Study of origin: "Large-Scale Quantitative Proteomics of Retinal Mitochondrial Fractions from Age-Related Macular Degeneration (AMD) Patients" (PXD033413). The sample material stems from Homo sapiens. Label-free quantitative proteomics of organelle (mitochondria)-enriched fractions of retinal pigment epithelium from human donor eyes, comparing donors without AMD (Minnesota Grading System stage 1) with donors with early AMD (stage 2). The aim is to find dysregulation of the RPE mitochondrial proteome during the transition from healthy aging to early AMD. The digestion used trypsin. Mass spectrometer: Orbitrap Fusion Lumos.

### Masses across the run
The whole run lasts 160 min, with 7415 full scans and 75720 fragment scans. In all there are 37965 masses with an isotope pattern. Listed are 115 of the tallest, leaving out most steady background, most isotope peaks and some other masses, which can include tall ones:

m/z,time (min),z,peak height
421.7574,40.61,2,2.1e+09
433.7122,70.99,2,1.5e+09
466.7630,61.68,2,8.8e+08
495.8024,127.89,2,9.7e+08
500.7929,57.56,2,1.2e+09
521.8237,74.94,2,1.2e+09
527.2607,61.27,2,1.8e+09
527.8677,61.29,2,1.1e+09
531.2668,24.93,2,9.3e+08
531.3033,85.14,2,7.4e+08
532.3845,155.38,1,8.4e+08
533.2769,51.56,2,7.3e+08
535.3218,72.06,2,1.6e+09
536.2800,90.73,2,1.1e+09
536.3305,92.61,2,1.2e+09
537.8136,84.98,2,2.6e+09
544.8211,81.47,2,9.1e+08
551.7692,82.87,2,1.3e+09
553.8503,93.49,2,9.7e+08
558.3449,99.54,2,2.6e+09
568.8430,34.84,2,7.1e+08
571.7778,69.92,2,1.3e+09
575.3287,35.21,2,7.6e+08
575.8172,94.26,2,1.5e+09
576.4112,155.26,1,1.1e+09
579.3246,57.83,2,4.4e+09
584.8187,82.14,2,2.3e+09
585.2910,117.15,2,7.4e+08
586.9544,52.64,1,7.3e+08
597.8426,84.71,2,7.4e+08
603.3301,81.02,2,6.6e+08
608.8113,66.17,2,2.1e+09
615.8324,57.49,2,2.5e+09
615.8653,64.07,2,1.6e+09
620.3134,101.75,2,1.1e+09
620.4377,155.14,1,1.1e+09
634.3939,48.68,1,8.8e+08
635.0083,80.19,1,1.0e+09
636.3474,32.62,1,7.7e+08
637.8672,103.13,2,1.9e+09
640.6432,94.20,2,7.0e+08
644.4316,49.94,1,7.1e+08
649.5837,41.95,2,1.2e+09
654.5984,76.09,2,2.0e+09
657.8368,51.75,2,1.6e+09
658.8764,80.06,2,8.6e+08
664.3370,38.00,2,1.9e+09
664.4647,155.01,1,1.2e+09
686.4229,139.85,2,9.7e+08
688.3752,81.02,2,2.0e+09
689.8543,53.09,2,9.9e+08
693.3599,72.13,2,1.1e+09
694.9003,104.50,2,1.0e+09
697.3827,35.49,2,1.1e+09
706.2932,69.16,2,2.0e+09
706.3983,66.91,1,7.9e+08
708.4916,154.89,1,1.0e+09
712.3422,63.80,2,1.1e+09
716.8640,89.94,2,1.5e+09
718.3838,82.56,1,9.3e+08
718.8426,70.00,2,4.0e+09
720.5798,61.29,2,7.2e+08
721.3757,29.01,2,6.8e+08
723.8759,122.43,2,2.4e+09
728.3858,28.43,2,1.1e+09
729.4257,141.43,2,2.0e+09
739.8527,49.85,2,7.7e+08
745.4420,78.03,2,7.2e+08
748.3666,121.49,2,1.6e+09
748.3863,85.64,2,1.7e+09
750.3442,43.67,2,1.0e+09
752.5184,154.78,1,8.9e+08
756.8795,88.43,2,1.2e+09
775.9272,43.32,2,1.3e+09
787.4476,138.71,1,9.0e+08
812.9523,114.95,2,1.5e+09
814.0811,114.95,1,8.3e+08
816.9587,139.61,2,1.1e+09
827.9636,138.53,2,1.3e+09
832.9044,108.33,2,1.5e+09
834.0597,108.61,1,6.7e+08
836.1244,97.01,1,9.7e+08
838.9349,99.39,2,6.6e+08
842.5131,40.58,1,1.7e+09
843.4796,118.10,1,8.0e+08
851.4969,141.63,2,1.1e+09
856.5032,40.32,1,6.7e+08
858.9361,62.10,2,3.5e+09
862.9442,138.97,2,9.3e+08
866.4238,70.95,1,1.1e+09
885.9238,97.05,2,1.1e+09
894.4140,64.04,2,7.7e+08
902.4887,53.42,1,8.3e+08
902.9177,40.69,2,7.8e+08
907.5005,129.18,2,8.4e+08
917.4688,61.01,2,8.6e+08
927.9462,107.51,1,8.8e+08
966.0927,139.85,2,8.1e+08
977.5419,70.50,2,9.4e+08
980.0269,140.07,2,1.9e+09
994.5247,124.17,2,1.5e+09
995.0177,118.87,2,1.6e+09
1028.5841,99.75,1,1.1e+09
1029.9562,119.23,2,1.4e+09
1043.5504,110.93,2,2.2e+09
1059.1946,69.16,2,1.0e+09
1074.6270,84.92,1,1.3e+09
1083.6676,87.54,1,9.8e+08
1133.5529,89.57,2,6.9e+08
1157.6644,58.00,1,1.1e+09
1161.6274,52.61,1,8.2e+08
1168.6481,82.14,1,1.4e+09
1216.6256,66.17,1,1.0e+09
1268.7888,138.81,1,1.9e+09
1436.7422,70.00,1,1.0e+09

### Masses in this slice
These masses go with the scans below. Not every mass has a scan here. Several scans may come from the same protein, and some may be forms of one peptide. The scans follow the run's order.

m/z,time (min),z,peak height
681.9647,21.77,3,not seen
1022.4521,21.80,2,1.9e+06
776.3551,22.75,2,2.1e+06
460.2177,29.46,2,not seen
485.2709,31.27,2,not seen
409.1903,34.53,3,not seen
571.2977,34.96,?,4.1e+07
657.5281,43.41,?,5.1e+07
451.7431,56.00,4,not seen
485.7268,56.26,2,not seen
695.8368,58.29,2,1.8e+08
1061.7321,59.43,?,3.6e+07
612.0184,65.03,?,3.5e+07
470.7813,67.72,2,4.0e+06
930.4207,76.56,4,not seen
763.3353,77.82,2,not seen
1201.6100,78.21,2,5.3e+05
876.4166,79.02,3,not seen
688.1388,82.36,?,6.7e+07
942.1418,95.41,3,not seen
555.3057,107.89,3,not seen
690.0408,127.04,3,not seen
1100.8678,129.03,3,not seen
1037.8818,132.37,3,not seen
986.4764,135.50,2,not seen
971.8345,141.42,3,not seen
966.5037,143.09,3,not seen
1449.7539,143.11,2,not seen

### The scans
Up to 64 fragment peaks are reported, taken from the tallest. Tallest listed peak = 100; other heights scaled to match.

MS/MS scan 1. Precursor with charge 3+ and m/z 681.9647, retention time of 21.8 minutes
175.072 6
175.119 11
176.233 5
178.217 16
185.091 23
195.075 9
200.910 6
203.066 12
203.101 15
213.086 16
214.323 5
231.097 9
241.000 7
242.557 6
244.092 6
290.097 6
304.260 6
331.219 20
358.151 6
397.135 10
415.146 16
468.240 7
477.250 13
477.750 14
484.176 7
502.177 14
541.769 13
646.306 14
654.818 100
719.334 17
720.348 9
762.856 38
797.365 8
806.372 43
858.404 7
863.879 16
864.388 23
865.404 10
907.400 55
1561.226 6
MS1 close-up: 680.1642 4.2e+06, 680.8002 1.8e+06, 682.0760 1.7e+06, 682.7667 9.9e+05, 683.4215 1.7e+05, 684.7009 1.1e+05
Assigned peaks: 175.119: y_1 +R, 331.219: y_2 +R, 477.250: y_8^2+, 541.769: y_9^2+ +E, 654.818: y_11^2+ +PE, 719.334: y_12^2+ +E, 762.856: y_13^2+ +S, 806.372: y_14^2+ +S, 863.879: y_15^2+ +D, 907.400: y_16^2+ +S, 231.097: b_2 +ET, 468.240: y_8-H2O^2+, 646.306: y_11-NH3^2+, 797.365: y_14-H2O^2+, 213.086: b_2-H2O, 415.146: b_4-H2O, 502.177: b_5-H2O, 203.101: a_2, 175.072: SS internal, 203.066: SD internal, 290.097: SDS internal, 477.750: y_8^2+ 13C, 864.388: y_15^2+ 13C
Potential peptides: {"ETSDSSEPEEAPHTTDRR": 0.99}
Source protein: Rab effector MyRIP (MYRIP, Q8NFW9)

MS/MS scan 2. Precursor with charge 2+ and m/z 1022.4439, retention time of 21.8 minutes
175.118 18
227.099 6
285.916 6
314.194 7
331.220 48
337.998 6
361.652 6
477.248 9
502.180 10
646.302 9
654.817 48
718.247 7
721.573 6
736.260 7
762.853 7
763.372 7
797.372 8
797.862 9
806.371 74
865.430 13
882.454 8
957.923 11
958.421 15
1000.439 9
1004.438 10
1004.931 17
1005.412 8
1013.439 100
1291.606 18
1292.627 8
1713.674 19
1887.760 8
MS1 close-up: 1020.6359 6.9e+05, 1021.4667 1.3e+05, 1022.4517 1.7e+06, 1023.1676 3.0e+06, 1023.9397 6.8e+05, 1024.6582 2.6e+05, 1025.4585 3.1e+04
The same neutral mass as scan 1, at another charge and at about the same time. The peaks in common include scan 1's y_1, y_2, y_11^2+, y_13^2+ and y_14^2+.
Assigned peaks: 175.118: y_1 +R, 331.220: y_2 +R, 882.454: y_7, 654.817: y_11^2+, 762.853: y_13^2+ +SE, 806.371: y_14^2+ +S, 957.923: y_17^2+ +TSD, 736.260: b_7, 1713.674: b_16, 314.194: y_2-NH3, 865.430: y_7-NH3, 1291.606: y_11-NH3, 646.302: y_11-NH3^2+, 797.372: y_14-H2O^2+, 797.862: y_14-NH3^2+, 502.180: b_5-H2O, 718.247: b_7-H2O, 1013.439: precursor-H2O^2+, 958.421: y_17^2+ 13C
Potential peptides: {"ETSDSSEPEEAPHTTDRR": 0.90}
Source protein: Rab effector MyRIP (MYRIP, Q8NFW9)

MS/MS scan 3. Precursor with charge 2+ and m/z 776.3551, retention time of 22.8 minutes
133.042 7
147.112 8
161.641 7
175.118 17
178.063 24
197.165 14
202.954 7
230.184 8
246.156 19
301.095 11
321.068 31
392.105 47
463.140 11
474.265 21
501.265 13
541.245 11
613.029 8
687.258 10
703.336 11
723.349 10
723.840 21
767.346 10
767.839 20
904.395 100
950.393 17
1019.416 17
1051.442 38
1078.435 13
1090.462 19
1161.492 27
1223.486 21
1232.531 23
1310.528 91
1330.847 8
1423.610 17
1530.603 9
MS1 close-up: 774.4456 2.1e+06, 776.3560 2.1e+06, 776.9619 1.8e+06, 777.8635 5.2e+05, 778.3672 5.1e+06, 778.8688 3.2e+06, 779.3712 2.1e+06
Assigned peaks: 175.118: y_1 +R, 246.156: y_2 +A, 474.265: y_4 +VE, 703.336: y_7 +GGD, 950.393: y_9 +C(+57.02)S, 1051.442: y_10 +T, 1223.486: y_12 +GD, 1310.528: y_13 +S, 1423.610: y_14 +I, 501.265: b_5, 1078.435: b_11, 767.346: precursor-H2O^2+, 767.839: precursor-NH3^2+, 133.042: C(cam) immonium
Potential peptides: {"KISGDTC(+57.02)SGGDVEAR": 0.99}
Source protein: Sortilin-related receptor (SORL1, Q92673)

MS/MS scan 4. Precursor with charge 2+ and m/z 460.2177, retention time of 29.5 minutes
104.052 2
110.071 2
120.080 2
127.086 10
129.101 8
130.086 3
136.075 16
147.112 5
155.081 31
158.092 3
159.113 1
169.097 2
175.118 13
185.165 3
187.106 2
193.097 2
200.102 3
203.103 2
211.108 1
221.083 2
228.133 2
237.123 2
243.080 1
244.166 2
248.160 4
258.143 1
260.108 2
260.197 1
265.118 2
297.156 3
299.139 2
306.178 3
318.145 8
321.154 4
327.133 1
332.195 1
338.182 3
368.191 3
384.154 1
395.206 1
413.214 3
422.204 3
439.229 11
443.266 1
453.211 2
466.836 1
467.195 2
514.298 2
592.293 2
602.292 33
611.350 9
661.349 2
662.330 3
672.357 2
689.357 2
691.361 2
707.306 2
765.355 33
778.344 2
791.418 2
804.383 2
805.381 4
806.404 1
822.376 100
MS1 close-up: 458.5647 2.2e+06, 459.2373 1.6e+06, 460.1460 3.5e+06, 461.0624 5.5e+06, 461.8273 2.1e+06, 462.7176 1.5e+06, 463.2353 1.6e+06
Assigned peaks: 175.118: y_1 +R, 338.182: y_2 +Y, 439.229: y_3 +T, 602.292: y_4 +Y, 765.355: y_5 +Y, 822.376: y_6 +G, 155.081: b_2 +PG, 318.145: b_3 +Y, 158.092: y_1-NH3, 321.154: y_2-NH3, 422.204: y_3-NH3, 127.086: a_2, 237.123: YT-CO internal, 265.118: YT internal, 299.139: YY-CO internal, 327.133: YY internal, 384.154: GYY internal, 136.075: Y immonium
Potential peptides: {"PGYYTYR": 0.99}
Source protein: Receptor for retinol uptake STRA6 (STRA6, Q9BX79)

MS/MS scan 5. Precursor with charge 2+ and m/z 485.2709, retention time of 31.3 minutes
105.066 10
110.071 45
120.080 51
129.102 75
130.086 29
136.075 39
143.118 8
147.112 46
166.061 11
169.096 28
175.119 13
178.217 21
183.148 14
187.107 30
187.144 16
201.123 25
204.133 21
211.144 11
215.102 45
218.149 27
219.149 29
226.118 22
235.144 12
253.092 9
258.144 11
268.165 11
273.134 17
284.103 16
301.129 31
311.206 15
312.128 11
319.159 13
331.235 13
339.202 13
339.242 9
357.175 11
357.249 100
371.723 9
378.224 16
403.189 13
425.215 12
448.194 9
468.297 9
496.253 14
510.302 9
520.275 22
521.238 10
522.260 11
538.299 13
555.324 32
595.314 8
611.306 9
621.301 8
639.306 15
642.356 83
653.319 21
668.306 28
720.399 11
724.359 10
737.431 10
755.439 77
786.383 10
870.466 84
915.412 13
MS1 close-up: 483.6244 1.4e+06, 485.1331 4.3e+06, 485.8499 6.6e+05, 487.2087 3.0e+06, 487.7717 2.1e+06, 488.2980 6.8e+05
Assigned peaks: 147.112: y_1 +K, 218.149: y_2 +A, 331.235: y_3 +L, 555.324: y_5 +SH, 642.356: y_6 +S, 755.439: y_7 +L, 378.224: y_7^2+, 870.466: y_8 +D, 215.102: b_2 +VD, 639.306: b_6, 129.102: y_1-H2O, 130.086: y_1-NH3, 201.123: y_2-NH3, 538.299: y_5-NH3, 737.431: y_7-H2O, 621.301: b_6-H2O, 187.107: a_2, 312.128: SSH internal, 425.215: LSSH internal, 110.071: H immonium
Potential peptides: {"VDLSSHLAK": 0.99}
Source protein: Dolichyl-diphosphooligosaccharide--protein glycosyltransferase subunit 1 (RPN1, P04843)

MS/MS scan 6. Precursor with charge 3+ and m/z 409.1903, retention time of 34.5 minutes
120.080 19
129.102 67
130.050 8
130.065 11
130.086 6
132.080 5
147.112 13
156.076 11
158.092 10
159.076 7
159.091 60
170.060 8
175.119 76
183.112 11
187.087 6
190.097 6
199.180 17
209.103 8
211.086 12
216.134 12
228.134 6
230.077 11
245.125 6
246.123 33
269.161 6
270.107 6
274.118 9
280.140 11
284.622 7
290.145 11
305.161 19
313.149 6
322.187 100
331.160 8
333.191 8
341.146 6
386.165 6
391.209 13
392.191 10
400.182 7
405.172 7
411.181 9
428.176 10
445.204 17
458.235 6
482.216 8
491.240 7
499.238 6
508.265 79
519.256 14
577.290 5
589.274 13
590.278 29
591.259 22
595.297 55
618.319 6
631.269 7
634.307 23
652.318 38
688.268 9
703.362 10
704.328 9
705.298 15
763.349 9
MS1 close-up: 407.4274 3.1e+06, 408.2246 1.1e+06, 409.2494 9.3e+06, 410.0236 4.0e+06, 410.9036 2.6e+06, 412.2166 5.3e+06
Assigned peaks: 175.119: y_1 +R, 322.187: y_2 +F, 508.265: y_3 +W, 595.297: y_4 +S, 652.318: y_5 +G, 216.134: b_2 +SK, 331.160: b_3 +D, 445.204: b_4 +N, 631.269: b_6 +EG, 158.092: y_1-NH3, 305.161: y_2-NH3, 491.240: y_3-NH3, 246.123: y_3-NH3^2+, 577.290: y_4-H2O, 634.307: y_5-H2O, 763.349: y_6-H2O, 313.149: b_3-H2O, 428.176: b_4-NH3, 230.077: DN internal, 274.118: SW internal, 120.080: F immonium, 159.091: W immonium
Potential peptides: {"SKDNEGSWFR": 0.99}
Source protein: Protein NipSnap homolog 1 (NIPSNAP1, Q9BPW8)

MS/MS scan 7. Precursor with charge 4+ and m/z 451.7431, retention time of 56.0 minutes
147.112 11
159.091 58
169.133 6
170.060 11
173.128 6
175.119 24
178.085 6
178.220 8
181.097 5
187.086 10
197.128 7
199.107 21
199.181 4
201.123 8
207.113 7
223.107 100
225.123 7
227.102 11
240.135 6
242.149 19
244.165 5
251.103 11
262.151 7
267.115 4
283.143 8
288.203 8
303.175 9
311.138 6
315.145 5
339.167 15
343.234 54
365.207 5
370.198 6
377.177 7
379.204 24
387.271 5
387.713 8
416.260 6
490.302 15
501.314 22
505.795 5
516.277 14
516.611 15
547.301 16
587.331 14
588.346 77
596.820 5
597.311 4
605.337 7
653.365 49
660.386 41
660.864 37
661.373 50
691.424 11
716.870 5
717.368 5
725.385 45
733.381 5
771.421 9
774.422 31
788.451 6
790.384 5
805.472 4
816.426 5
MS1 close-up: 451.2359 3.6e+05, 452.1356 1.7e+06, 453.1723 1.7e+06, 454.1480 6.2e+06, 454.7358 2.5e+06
Assigned peaks: 147.112: y_1 +K, 244.165: y_2 +P, 691.424: y_6, 505.795: y_8^2+ +YR, 587.331: y_9^2+ +Y, 660.864: y_10^2+ +F, 725.385: y_11^2+ +E, 516.277: y_12^3+ +P, 716.870: y_11-NH3^2+, 240.135: b_3-H2O, 516.611: y_12^3+ 13C, 717.368: y_11-NH3^2+ 13C
Potential peptides: {"GSLPEFYYRPPRPPK": 0.90}
Source protein: Cyclin-dependent kinase inhibitor 1B (CDKN1B, P46527)

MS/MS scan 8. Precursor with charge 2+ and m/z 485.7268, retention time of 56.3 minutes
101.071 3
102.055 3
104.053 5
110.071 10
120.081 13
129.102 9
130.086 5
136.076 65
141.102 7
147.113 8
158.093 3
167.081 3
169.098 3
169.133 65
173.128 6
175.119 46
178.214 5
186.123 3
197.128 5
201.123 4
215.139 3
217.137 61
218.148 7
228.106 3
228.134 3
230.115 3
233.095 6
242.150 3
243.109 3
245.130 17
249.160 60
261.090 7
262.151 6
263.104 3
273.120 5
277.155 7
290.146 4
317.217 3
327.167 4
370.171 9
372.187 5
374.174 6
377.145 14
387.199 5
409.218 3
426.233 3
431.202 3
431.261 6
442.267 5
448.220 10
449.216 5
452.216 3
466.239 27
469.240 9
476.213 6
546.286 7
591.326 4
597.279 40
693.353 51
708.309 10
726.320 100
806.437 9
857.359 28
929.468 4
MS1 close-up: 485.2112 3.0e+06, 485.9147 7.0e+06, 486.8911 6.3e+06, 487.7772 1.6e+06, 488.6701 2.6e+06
Assigned peaks: 175.119: y_1 +R, 262.151: y_2 +S, 409.218: y_3 +F, 466.239: y_4 +G, 597.279: y_5 +M, 726.320: y_6 +E, 857.359: y_7 +M, 245.130: b_2 +LM, 374.174: b_3 +E, 158.093: y_1-NH3, 449.216: y_4-NH3, 708.309: y_6-H2O, 217.137: a_2, 233.095: ME-CO internal, 261.090: ME internal, 102.055: E immonium, 104.053: M immonium, 120.081: F immonium
Potential peptides: {"LMEMGFSR": 0.99}
Source protein: Ubiquitin-associated domain-containing protein 2 (UBAC2, Q8NBM4) (or a close relative)
Looks chimeric with: YIFDNVAK (2+, m/z 485.25): 147.113: y_1, 218.148: y_2, 277.155: b_2, 317.217: y_3, 431.261: y_4, 546.286: y_5, 693.353: y_6, 806.437: y_7

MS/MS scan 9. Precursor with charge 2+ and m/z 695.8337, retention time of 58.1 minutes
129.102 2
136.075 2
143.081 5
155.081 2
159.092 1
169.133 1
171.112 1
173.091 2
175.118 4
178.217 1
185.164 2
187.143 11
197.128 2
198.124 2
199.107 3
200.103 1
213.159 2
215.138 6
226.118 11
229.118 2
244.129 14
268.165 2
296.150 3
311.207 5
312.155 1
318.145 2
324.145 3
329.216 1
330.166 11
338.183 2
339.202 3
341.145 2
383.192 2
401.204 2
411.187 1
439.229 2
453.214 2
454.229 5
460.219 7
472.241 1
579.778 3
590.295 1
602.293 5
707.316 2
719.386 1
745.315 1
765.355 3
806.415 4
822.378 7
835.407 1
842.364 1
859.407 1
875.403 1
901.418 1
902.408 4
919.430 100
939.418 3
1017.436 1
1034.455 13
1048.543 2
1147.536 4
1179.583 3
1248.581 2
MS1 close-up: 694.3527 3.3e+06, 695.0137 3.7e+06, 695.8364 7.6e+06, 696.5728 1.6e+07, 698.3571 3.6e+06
Relative to scan 4, the neutral mass is about 471.23 Da heavier. Shared peaks include that scan's y_1, y_2, y_3, y_4, y_5 and y_6.
Assigned peaks: 175.118: y_1 +R, 338.183: y_2 +Y, 439.229: y_3 +T, 602.293: y_4 +Y, 765.355: y_5 +Y, 822.378: y_6 +G, 919.430: y_7 +P, 460.219: y_7^2+, 1034.455: y_8 +D, 1147.536: y_9 +L, 1248.581: y_10 +T, 143.081: b_2 +AA, 244.129: b_3 +T, 472.241: b_5 +LD, 901.418: y_7-H2O, 902.408: y_7-NH3, 1017.436: y_8-NH3, 226.118: b_3-H2O, 339.202: b_4-H2O, 454.229: b_5-H2O, 155.081: PG internal, 173.091: AT internal, 187.143: TL-CO internal, 197.128: TL-H2O internal, 215.138: TL internal, 229.118: LD internal, 312.155: TLD-H2O internal, 318.145: PGY internal, 330.166: TLD internal, 383.192: LDPG internal, 401.204: ATLD internal, 745.315: PGYYTY internal, 136.075: Y immonium
Potential peptides: {"AATLDPGYYTYR": 0.99}
Source protein: Receptor for retinol uptake STRA6 (STRA6, Q9BX79)

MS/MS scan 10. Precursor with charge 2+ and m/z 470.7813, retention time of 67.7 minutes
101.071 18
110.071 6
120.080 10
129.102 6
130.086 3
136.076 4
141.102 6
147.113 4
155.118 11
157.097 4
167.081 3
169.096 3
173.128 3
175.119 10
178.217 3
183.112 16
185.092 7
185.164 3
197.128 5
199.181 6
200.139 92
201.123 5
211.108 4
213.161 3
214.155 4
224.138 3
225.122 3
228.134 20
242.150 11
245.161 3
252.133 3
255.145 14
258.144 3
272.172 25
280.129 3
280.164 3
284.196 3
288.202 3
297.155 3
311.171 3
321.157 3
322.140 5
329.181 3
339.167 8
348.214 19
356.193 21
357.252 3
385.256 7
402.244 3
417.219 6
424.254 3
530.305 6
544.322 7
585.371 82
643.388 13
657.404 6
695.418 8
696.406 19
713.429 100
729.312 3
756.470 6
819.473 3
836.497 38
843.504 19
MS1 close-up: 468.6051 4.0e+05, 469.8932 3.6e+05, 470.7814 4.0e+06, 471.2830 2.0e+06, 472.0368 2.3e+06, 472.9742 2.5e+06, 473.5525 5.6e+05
Assigned peaks: 175.119: y_1 +R, 272.172: y_2 +P, 385.256: y_3 +L, 585.371: y_5 +LS, 713.429: y_6 +Q, 228.134: b_2 +NL, 356.193: b_3 +Q, 255.145: y_2-NH3, 695.418: y_6-H2O, 696.406: y_6-NH3, 348.214: y_6-H2O^2+, 211.108: b_2-NH3, 339.167: b_3-NH3, 200.139: a_2, 173.128: LS-CO internal, 183.112: LS-H2O internal, 201.123: LS internal, 214.155: LQ-CO internal, 242.150: LQ internal, 311.171: QLS-H2O internal, 329.181: QLS internal, 101.071: Q immonium
Potential peptides: {"NLQLSLPR": 0.99}
Source protein: Sortilin-related receptor (SORL1, Q92673)

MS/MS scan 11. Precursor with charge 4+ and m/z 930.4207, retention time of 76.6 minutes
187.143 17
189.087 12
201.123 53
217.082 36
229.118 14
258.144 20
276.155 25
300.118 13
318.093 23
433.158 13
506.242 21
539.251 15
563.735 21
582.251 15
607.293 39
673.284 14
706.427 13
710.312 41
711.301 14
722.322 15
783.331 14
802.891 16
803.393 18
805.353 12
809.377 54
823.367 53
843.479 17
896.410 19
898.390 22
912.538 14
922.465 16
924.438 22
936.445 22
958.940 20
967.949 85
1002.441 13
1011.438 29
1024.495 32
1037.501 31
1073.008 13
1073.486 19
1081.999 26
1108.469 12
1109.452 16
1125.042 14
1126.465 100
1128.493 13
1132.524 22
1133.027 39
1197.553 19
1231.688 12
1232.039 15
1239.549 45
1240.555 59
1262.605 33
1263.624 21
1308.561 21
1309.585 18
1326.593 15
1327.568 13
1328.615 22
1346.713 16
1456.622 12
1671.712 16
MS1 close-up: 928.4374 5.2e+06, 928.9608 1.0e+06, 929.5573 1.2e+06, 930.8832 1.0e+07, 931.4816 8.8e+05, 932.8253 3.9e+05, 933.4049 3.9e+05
Assigned peaks: 276.155: y_2 +EK, 506.242: y_4 +TE, 607.293: y_5 +T, 722.322: y_6 +D, 823.367: y_7 +T, 936.445: y_8 +L, 1037.501: y_9 +T, 1262.605: y_11 +PQ, 802.891: y_14^2+ +ARD, 924.438: y_16^2+ +NE, 967.949: y_17^2+ +S, 1024.495: y_18^2+ +I, 1081.999: y_19^2+ +D, 1132.524: y_20^2+ +T, 1240.555: y_22^2+ +SE, 229.118: b_2 +DL, 582.251: b_5 +DTH, 710.312: b_6 +Q, 809.377: b_7 +V, 896.410: b_8 +S, 1011.438: b_9 +D, 1126.465: b_10 +D, 563.735: b_10^2+, 1239.549: b_11 +L, 1326.593: b_12 +S, 1671.712: b_15 +ETD, 258.144: y_2-H2O, 805.353: y_7-H2O, 958.940: y_17-H2O^2+, 1073.008: y_19-H2O^2+, 1073.486: y_19-NH3^2+, 1232.039: y_22-NH3^2+, 1308.561: b_12-H2O, 201.123: a_2, 189.087: DT-CO internal, 217.082: DT internal, 318.093: SDD internal, 433.158: SETD internal, 803.393: y_14^2+ 13C, 1133.027: y_20^2+ 13C
Potential peptides: {"DLDTHQVSDDLSETDISNEARDPQTLTDTTEEK": 0.99}
Source protein: Rab effector MyRIP (MYRIP, Q8NFW9)

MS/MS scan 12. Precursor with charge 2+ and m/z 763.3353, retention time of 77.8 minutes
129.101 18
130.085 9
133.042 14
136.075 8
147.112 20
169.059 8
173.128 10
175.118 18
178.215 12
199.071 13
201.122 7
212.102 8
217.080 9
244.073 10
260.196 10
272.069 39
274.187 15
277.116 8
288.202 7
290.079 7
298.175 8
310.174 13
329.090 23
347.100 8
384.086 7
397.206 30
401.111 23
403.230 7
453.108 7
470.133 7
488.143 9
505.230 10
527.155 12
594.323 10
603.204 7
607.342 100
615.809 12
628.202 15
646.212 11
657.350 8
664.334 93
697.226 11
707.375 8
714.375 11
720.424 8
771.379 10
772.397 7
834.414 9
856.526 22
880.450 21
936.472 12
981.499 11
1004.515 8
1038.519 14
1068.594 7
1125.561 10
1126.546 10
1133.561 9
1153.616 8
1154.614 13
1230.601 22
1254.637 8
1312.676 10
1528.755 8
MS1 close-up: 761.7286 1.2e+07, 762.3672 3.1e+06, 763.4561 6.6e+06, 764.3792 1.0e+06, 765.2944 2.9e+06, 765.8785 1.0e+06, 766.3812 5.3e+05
Assigned peaks: 147.112: y_1 +K, 310.174: y_2 +Y, 397.206: y_3 +S, 607.342: y_5 +PL, 720.424: y_6 +I, 880.450: y_7 +C(+57.02), 981.499: y_8 +T, 1038.519: y_9 +G, 1125.561: y_10 +S, 272.069: b_2 +C(+57.02)Q(-17.03), 401.111: b_3 +E, 488.143: b_4 +S, 646.212: b_6 +GT, 129.101: y_1-H2O, 130.085: y_1-NH3, 384.086: b_3-NH3, 470.133: b_4-H2O, 527.155: b_5-H2O, 628.202: b_6-H2O, 133.042: a_1, 244.073: a_2, 173.128: LS-CO internal, 199.071: ES-H2O internal, 201.122: LS internal, 217.080: ES internal, 298.175: PLS internal, 136.075: Y immonium
Potential peptides: {"C(+57.02)Q(-17.03)ESGTC(+57.02)IPLSYK": 0.75}
Source protein: Sortilin-related receptor (SORL1, Q92673), if the peptide is right

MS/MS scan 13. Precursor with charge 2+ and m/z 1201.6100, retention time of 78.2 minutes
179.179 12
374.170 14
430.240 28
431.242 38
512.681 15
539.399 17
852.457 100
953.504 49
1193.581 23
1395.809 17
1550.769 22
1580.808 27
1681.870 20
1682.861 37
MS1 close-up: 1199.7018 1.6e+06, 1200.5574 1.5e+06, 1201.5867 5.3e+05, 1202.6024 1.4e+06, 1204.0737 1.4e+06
Assigned peaks: 430.240: y_4, 852.457: y_8, 953.504: y_9 +T, 1681.870: y_16, 374.170: b_4, 1550.769: b_15, 1682.861: y_16 13C
Potential peptides: {"SQSAFSITGEEALKTPPVEAPSR": 0.90}
Source protein: Rab effector MyRIP (MYRIP, Q8NFW9)

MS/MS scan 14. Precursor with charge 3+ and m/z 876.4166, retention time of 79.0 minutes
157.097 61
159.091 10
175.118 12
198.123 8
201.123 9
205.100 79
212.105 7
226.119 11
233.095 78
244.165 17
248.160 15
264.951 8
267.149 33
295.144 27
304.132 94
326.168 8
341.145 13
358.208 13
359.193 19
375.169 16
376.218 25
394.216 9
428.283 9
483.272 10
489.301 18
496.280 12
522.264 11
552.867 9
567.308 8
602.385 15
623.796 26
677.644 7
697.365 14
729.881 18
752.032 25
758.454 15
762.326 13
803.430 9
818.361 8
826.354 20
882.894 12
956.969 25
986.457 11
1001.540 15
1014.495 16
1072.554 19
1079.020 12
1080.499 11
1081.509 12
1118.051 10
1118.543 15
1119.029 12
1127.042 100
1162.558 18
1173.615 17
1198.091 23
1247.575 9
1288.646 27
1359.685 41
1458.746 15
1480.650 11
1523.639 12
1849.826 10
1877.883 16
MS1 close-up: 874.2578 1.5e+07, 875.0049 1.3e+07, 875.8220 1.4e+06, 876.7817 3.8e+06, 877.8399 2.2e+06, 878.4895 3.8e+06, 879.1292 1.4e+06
Assigned peaks: none made
Potential peptides: none found

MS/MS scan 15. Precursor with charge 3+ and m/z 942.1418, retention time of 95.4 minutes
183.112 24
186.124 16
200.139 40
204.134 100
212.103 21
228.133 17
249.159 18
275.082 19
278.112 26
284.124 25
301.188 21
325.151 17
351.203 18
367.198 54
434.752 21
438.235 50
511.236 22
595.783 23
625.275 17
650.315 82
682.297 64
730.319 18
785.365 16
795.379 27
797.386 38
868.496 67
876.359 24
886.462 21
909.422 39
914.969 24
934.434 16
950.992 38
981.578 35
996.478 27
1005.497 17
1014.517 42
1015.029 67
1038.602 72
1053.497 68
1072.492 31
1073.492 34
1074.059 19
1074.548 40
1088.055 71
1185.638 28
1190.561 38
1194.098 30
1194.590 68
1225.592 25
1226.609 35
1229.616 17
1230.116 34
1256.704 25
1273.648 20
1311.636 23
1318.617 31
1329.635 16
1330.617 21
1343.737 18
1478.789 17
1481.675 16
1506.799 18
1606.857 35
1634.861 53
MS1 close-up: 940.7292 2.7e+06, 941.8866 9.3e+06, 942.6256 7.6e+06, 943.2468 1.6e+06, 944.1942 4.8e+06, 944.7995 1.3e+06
Assigned peaks: 204.134: y_2 +GK, 367.198: y_3 +Y, 438.235: y_4 +A, 650.315: y_6 +PD, 797.386: y_7 +F, 996.478: y_9 +AQ, 1053.497: y_10 +G, 1190.561: y_11 +H, 595.783: y_11^2+, 1318.617: y_13 +GA, 1481.675: y_14 +Y, 868.496: b_10, 434.752: b_10^2+, 981.578: b_11 +L, 1038.602: b_12 +G, 1256.704: b_14 +FA, 1343.737: b_15 +S, 1506.799: b_16 +Y, 1634.861: b_18 +GA, 886.462: b_19^2+ +H, 914.969: b_20^2+ +G, 1014.517: b_22^2+ +AQ, 1088.055: b_23^2+ +F, 1194.098: b_25^2+ +PD, 1229.616: b_26^2+ +A, 186.124: y_2-H2O, 1606.857: a_18, 284.124: PDA internal, 1194.590: b_25^2+ 13C, 1230.116: b_26^2+ 13C
Potential peptides: {"RLGALSGAAALGFASYGAHGAQFPDAYGK": 0.99}
Source protein: Transmembrane protein 256 (TMEM256, Q8N2U0)
Looks chimeric with: QVDLC(+57.02)NYVSVNGATAHPHIENDGTVYNIGNC(+57.02)FGK (4+, m/z 941.68): 228.133: b_2, 351.203: y_3, 625.275: y_5, 682.297: y_6, 730.319: b_6, 795.379: y_7, 909.422: y_8, 1072.492: y_9

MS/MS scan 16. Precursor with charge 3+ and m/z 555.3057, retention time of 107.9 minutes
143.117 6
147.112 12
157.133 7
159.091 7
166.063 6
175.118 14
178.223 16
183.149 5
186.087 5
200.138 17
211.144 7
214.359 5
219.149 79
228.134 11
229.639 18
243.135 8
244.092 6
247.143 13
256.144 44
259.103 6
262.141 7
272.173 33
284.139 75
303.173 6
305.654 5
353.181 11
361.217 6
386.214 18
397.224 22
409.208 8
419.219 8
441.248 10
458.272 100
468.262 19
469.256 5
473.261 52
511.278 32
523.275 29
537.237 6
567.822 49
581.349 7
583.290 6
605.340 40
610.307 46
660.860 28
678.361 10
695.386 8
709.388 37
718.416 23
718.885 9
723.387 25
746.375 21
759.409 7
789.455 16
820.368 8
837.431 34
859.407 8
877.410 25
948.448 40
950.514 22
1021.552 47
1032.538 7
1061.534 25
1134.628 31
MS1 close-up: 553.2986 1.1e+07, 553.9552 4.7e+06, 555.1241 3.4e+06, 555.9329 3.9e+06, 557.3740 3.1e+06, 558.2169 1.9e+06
Assigned peaks: 175.118: y_1 +R, 272.173: y_2 +P, 386.214: y_3 +N, 523.275: y_4 +H, 262.141: y_4^2+, 610.307: y_5 +S, 305.654: y_5^2+, 723.387: y_6 +L, 837.431: y_7 +N, 419.219: y_7^2+, 950.514: y_8 +L, 1021.552: y_9 +A, 511.278: y_9^2+, 1134.628: y_10 +I, 567.822: y_10^2+, 660.860: y_11^2+ +W, 709.388: y_12^2+ +P, 473.261: y_12^3+, 247.143: b_2 +FV, 219.149: a_2, 200.138: LN-CO internal, 228.134: LN internal, 256.144: PW-CO internal, 284.139: PW internal, 397.224: PWI internal, 468.262: PWIA internal, 695.386: PWIALN internal, 159.091: W immonium
Potential peptides: {"FVPWIALNLSHNPR": 0.99}
Source protein: SET domain-containing protein 9 (SETD9, Q8NE22)
Looks chimeric with: KPLEDYMALFPSVR (3+, m/z 555.96): 361.217: y_3, 458.272: y_4, 605.340: y_5, 746.375: b_6, 789.455: y_7, 877.410: b_7, 948.448: b_8, 1061.534: b_9

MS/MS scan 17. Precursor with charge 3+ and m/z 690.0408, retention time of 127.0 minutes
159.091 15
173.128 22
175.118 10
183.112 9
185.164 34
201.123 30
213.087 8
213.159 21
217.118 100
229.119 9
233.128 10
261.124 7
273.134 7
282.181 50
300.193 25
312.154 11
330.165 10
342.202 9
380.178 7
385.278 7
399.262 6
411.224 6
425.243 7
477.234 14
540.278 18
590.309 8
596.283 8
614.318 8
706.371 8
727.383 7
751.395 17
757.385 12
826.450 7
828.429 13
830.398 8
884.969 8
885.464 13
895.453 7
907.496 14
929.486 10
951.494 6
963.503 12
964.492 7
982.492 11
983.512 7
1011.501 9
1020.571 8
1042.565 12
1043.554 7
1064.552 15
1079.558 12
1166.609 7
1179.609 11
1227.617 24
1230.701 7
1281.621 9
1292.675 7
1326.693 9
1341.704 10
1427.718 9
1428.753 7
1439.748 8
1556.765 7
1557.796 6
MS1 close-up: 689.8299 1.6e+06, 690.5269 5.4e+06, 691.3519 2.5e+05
Assigned peaks: 217.118: y_2 +PT, 380.178: y_3 +Y, 477.234: y_4 +P, 727.383: y_6 +LH, 826.450: y_7 +V, 963.503: y_8 +H, 1064.552: y_9 +T, 1227.617: y_10 +Y, 614.318: y_10^2+, 1326.693: y_11 +V, 1427.718: y_12 +T, 1556.765: y_13 +E, 828.429: y_14^2+ +V, 884.969: y_15^2+ +I, 201.123: b_2 +IS, 300.193: b_3 +V, 596.283: y_5-H2O, 183.112: b_2-H2O, 282.181: b_3-H2O, 173.128: a_2, 185.164: VI-CO internal, 213.159: VI internal, 229.119: VE internal, 233.128: PY-CO internal, 261.124: PY internal, 312.154: VET-H2O internal, 330.165: VET internal, 342.202: IVE internal, 399.262: SVIV internal, 885.464: y_15^2+ 13C
Potential peptides: {"ISVIVETVYTHVLHPYPT": 0.99}
Source protein: Dolichyl-diphosphooligosaccharide--protein glycosyltransferase subunit 1 (RPN1, P04843)

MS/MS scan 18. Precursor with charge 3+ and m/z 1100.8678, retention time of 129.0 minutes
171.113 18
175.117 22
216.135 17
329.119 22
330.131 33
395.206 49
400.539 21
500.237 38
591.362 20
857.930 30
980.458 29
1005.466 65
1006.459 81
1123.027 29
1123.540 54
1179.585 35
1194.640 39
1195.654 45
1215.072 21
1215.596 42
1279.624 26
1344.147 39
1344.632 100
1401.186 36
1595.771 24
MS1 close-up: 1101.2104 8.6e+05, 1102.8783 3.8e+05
Assigned peaks: 175.117: y_1 +R, 1595.771: y_14, 1179.585: y_21^2+, 1279.624: y_23^2+ +EA, 1344.147: y_24^2+ +E, 171.113: b_2 +VA, 500.237: b_5 +EEA, 1215.596: b_23-H2O^2+, 330.131: AEE internal
Potential peptides: {"VAEEAIEEAISKAEAYGDSLDKQNEASYLR selected as M+1": 0.90}
Source protein: Rab effector MyRIP (MYRIP, Q8NFW9)

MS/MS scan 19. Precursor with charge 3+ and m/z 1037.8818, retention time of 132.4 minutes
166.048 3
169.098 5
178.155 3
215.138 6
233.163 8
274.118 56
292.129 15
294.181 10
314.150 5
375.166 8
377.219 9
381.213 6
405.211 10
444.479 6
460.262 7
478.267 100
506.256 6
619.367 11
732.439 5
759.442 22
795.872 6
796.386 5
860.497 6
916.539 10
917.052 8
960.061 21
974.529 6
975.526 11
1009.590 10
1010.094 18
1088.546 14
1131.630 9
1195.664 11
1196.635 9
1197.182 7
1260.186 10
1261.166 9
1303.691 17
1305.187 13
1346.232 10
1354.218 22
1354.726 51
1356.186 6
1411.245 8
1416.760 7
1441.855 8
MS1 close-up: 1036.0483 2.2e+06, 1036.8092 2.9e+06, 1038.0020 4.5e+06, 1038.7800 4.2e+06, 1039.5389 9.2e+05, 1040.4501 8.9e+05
Assigned peaks: 294.181: y_2 +FK, 381.213: y_3 +S, 478.267: y_4 +P, 759.442: y_7 +PAI, 860.497: y_8 +T, 974.529: y_9 +N, 916.539: y_17^2+, 960.061: y_18^2+ +S, 1009.590: y_19^2+ +V, 1195.664: y_22^2+ +EQD, 1260.186: y_23^2+ +E, 1303.691: y_24^2+ +S, 1354.218: y_25^2+ +T, 292.129: b_3 +GSF, 405.211: b_4 +I, 506.256: b_5 +T, 1261.166: b_24^2+, 460.262: y_4-H2O, 732.439: y_14-H2O^2+, 274.118: b_3-H2O, 377.219: a_4, 169.098: PA internal, 215.138: IT internal, 1010.094: y_19^2+ 13C, 1354.726: y_25^2+ 13C
Potential peptides: {"GSFITSEEQDVSPRPAPLLLNTPAIPSFK": 0.99}
Source protein: Alpha-methylacyl-CoA racemase (AMACR, Q9UHK6)

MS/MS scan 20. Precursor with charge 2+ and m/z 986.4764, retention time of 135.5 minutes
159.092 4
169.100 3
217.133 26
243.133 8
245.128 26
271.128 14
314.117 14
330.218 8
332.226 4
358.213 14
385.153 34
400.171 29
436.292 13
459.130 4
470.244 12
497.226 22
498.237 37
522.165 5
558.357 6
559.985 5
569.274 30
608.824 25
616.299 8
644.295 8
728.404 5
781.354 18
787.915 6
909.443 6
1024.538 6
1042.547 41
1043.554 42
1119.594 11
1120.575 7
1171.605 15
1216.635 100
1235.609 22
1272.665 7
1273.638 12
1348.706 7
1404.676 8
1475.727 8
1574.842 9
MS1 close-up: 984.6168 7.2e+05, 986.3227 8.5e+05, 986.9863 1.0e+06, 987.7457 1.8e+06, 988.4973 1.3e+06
Assigned peaks: 558.357: y_5, 1042.547: y_11, 1171.605: y_12 +E, 314.117: b_3 +C(+39.99)IG, 385.153: b_4 +A, 498.237: b_5 +I, 569.274: b_6 +A, 1024.538: y_11-H2O, 470.244: a_5, 1043.554: y_11 13C
Potential peptides: {"C(+39.99)IGAIAMTEPGAGSDLQGIK": 0.40}
Source protein: Long-chain specific acyl-CoA dehydrogenase, mitochondrial (ACADL, P28330), if the peptide is right

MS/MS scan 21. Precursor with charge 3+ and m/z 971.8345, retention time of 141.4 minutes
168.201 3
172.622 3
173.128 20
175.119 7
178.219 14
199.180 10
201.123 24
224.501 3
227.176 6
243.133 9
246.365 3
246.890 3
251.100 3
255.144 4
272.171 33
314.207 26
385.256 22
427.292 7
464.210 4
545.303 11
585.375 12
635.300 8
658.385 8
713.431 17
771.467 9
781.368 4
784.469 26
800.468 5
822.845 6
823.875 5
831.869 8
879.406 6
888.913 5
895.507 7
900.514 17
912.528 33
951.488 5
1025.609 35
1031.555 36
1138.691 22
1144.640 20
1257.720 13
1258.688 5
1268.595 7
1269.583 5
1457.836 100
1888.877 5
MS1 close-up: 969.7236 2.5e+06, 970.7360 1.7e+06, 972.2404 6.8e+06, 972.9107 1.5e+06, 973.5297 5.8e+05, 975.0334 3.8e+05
Assigned peaks: 175.119: y_1 +R, 272.171: y_2 +P, 385.256: y_3 +L, 585.375: y_5 +SL, 713.431: y_6 +Q, 784.469: y_7 +A, 912.528: y_8 +Q, 1025.609: y_9 +L, 1138.691: y_10 +L, 243.133: b_2 +IE, 1268.595: b_12, 831.869: b_15^2+ +FC(+57.02)S, 1888.877: b_17 +LL, 255.144: y_2-NH3, 895.507: y_8-NH3, 879.406: b_16-H2O^2+, 314.207: a_3, 173.128: SL-CO internal, 199.180: LL-CO internal, 201.123: SL internal, 227.176: LL internal, 427.292: SLLL internal
Potential peptides: {"IEVSQSHPAM(+15.99)TAFC(+57.02)SLLLQAQSLLPR": 0.90}
Source protein: Receptor for retinol uptake STRA6 (STRA6, Q9BX79)

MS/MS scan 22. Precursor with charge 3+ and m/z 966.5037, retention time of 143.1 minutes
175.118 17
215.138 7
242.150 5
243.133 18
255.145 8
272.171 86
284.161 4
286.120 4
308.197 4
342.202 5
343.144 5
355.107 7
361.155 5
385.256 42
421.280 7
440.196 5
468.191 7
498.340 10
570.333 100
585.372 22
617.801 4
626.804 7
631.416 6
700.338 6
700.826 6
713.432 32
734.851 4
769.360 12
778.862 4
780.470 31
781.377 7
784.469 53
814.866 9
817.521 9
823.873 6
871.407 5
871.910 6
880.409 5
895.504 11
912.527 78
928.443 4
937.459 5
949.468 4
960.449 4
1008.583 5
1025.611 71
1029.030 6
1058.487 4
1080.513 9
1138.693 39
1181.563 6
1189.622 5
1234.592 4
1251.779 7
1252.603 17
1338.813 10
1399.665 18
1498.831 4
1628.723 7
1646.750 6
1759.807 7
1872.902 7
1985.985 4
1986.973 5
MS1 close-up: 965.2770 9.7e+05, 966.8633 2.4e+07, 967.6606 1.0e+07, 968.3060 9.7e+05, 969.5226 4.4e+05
Relative to scan 21, the neutral mass is about 15.99 Da lighter. Recurring here: scan 21's y_2, y_3, y_5, y_6, y_7, y_8, y_9 and y_10. Shifted by that mass, divided by the ion's charge: that scan's b_12 to 1252.603, b_15^2+ to 823.873, b_17 to 1872.902.
Assigned peaks: 175.118: y_1 +R, 272.171: y_2 +P, 385.256: y_3 +L, 498.340: y_4 +L, 585.372: y_5 +S, 713.432: y_6 +Q, 784.469: y_7 +A, 912.527: y_8 +Q, 1025.611: y_9 +L, 1138.693: y_10 +L, 1251.779: y_11 +L, 1338.813: y_12 +S, 1498.831: y_13 +C(+57.02), 243.133: b_2 +IE, 342.202: b_3 +V, 781.377: b_7, 949.468: b_9 +PA, 1080.513: b_10 +M, 1181.563: b_11 +T, 1252.603: b_12 +A, 626.804: b_12^2+, 1399.665: b_13 +F, 700.338: b_13^2+, 823.873: b_15^2+ +C(+57.02)S, 1759.807: b_16 +L, 880.409: b_16^2+, 1872.902: b_17 +L, 1985.985: b_18 +L, 255.145: y_2-NH3, 895.504: y_8-NH3, 1008.583: y_9-NH3, 1234.592: b_12-H2O, 617.801: b_12-H2O^2+, 1628.723: b_15-H2O, 814.866: b_15-H2O^2+, 871.407: b_16-H2O^2+, 928.443: b_17-NH3^2+, 215.138: a_2, 242.150: LQ internal, 343.144: C(+57.02)SL-H2O internal, 361.155: C(+57.02)SL internal, 871.910: b_16-H2O^2+ 13C, 1986.973: b_18 13C
Potential peptides: {"IEVSQSHPAMTAFC(+57.02)SLLLQAQSLLPR": 0.99}
Source protein: Receptor for retinol uptake STRA6 (STRA6, Q9BX79)

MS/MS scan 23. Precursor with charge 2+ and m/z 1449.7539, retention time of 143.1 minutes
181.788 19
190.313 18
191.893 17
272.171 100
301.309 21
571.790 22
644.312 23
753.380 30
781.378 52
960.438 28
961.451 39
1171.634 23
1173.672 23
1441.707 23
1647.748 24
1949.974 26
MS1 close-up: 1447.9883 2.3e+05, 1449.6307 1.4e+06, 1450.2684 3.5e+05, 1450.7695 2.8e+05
Assigned peaks: 272.171: y_2 +PR, 644.312: b_6, 781.378: b_7 +H
Potential peptides: {"IEVSQSHPAMTAFC(+57.02)SLLLQAQSLLPR selected as M+1": 0.60}
Source protein: Receptor for retinol uptake STRA6 (STRA6, Q9BX79), if the peptide is right

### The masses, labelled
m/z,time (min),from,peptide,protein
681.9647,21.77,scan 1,ETSDSSEPEEAPHTTDRR,MYRIP
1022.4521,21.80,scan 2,ETSDSSEPEEAPHTTDRR,MYRIP
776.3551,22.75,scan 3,KISGDTC(+57.02)SGGDVEAR,SORL1
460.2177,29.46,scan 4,PGYYTYR,STRA6
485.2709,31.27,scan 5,VDLSSHLAK,RPN1
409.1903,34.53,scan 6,SKDNEGSWFR,NIPSNAP1
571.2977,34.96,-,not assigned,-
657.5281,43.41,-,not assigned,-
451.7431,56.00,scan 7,GSLPEFYYRPPRPPK,CDKN1B
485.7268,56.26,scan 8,LMEMGFSR,UBAC2 (or a close relative)
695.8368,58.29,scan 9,AATLDPGYYTYR,STRA6
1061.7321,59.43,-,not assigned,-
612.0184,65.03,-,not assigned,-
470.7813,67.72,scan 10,NLQLSLPR,SORL1
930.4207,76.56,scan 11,DLDTHQVSDDLSETDISNEARDPQTLTDTTEEK,MYRIP
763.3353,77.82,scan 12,C(+57.02)Q(-17.03)ESGTC(+57.02)IPLSYK (uncertain),"SORL1, if the peptide is right"
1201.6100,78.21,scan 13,SQSAFSITGEEALKTPPVEAPSR,MYRIP
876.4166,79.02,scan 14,not assigned,-
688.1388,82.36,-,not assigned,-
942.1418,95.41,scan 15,RLGALSGAAALGFASYGAHGAQFPDAYGK,TMEM256
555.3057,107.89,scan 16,FVPWIALNLSHNPR,SETD9
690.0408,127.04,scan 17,ISVIVETVYTHVLHPYPT,RPN1
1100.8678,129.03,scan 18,VAEEAIEEAISKAEAYGDSLDKQNEASYLR selected as M+1,MYRIP
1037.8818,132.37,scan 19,GSFITSEEQDVSPRPAPLLLNTPAIPSFK,AMACR
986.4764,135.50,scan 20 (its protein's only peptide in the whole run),C(+39.99)IGAIAMTEPGAGSDLQGIK (only a guess),"ACADL, if the peptide is right (rests on one peptide)"
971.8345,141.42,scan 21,IEVSQSHPAM(+15.99)TAFC(+57.02)SLLLQAQSLLPR,STRA6
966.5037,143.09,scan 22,IEVSQSHPAMTAFC(+57.02)SLLLQAQSLLPR,STRA6
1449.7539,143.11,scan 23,IEVSQSHPAMTAFC(+57.02)SLLLQAQSLLPR selected as M+1 (uncertain),"STRA6, if the peptide is right"

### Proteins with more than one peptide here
- Scans 1, 2, 11, 13 and 18: 4 peptides of Rab effector MyRIP (MYRIP, Q8NFW9). These scans cover residues 197-226, 293-315, 506-523 and 550-582 of its 859 residues.
- Scans 3 and 10: 2 peptides of Sortilin-related receptor (SORL1, Q92673). These scans cover residues 730-744 and 1656-1663 of its 2214 residues. Scan 12 may belong here too.
- Scans 4, 9, 21 and 22: 3 peptides of Receptor for retinol uptake STRA6 (STRA6, Q9BX79). These scans cover residues 556-567 and 572-597 of its 667 residues. Scan 23 may belong here too.
- Scans 5 and 17: 2 peptides of Dolichyl-diphosphooligosaccharide--protein glycosyltransferase subunit 1 (RPN1, P04843). These scans cover residues 40-48 and 127-144 of its 607 residues.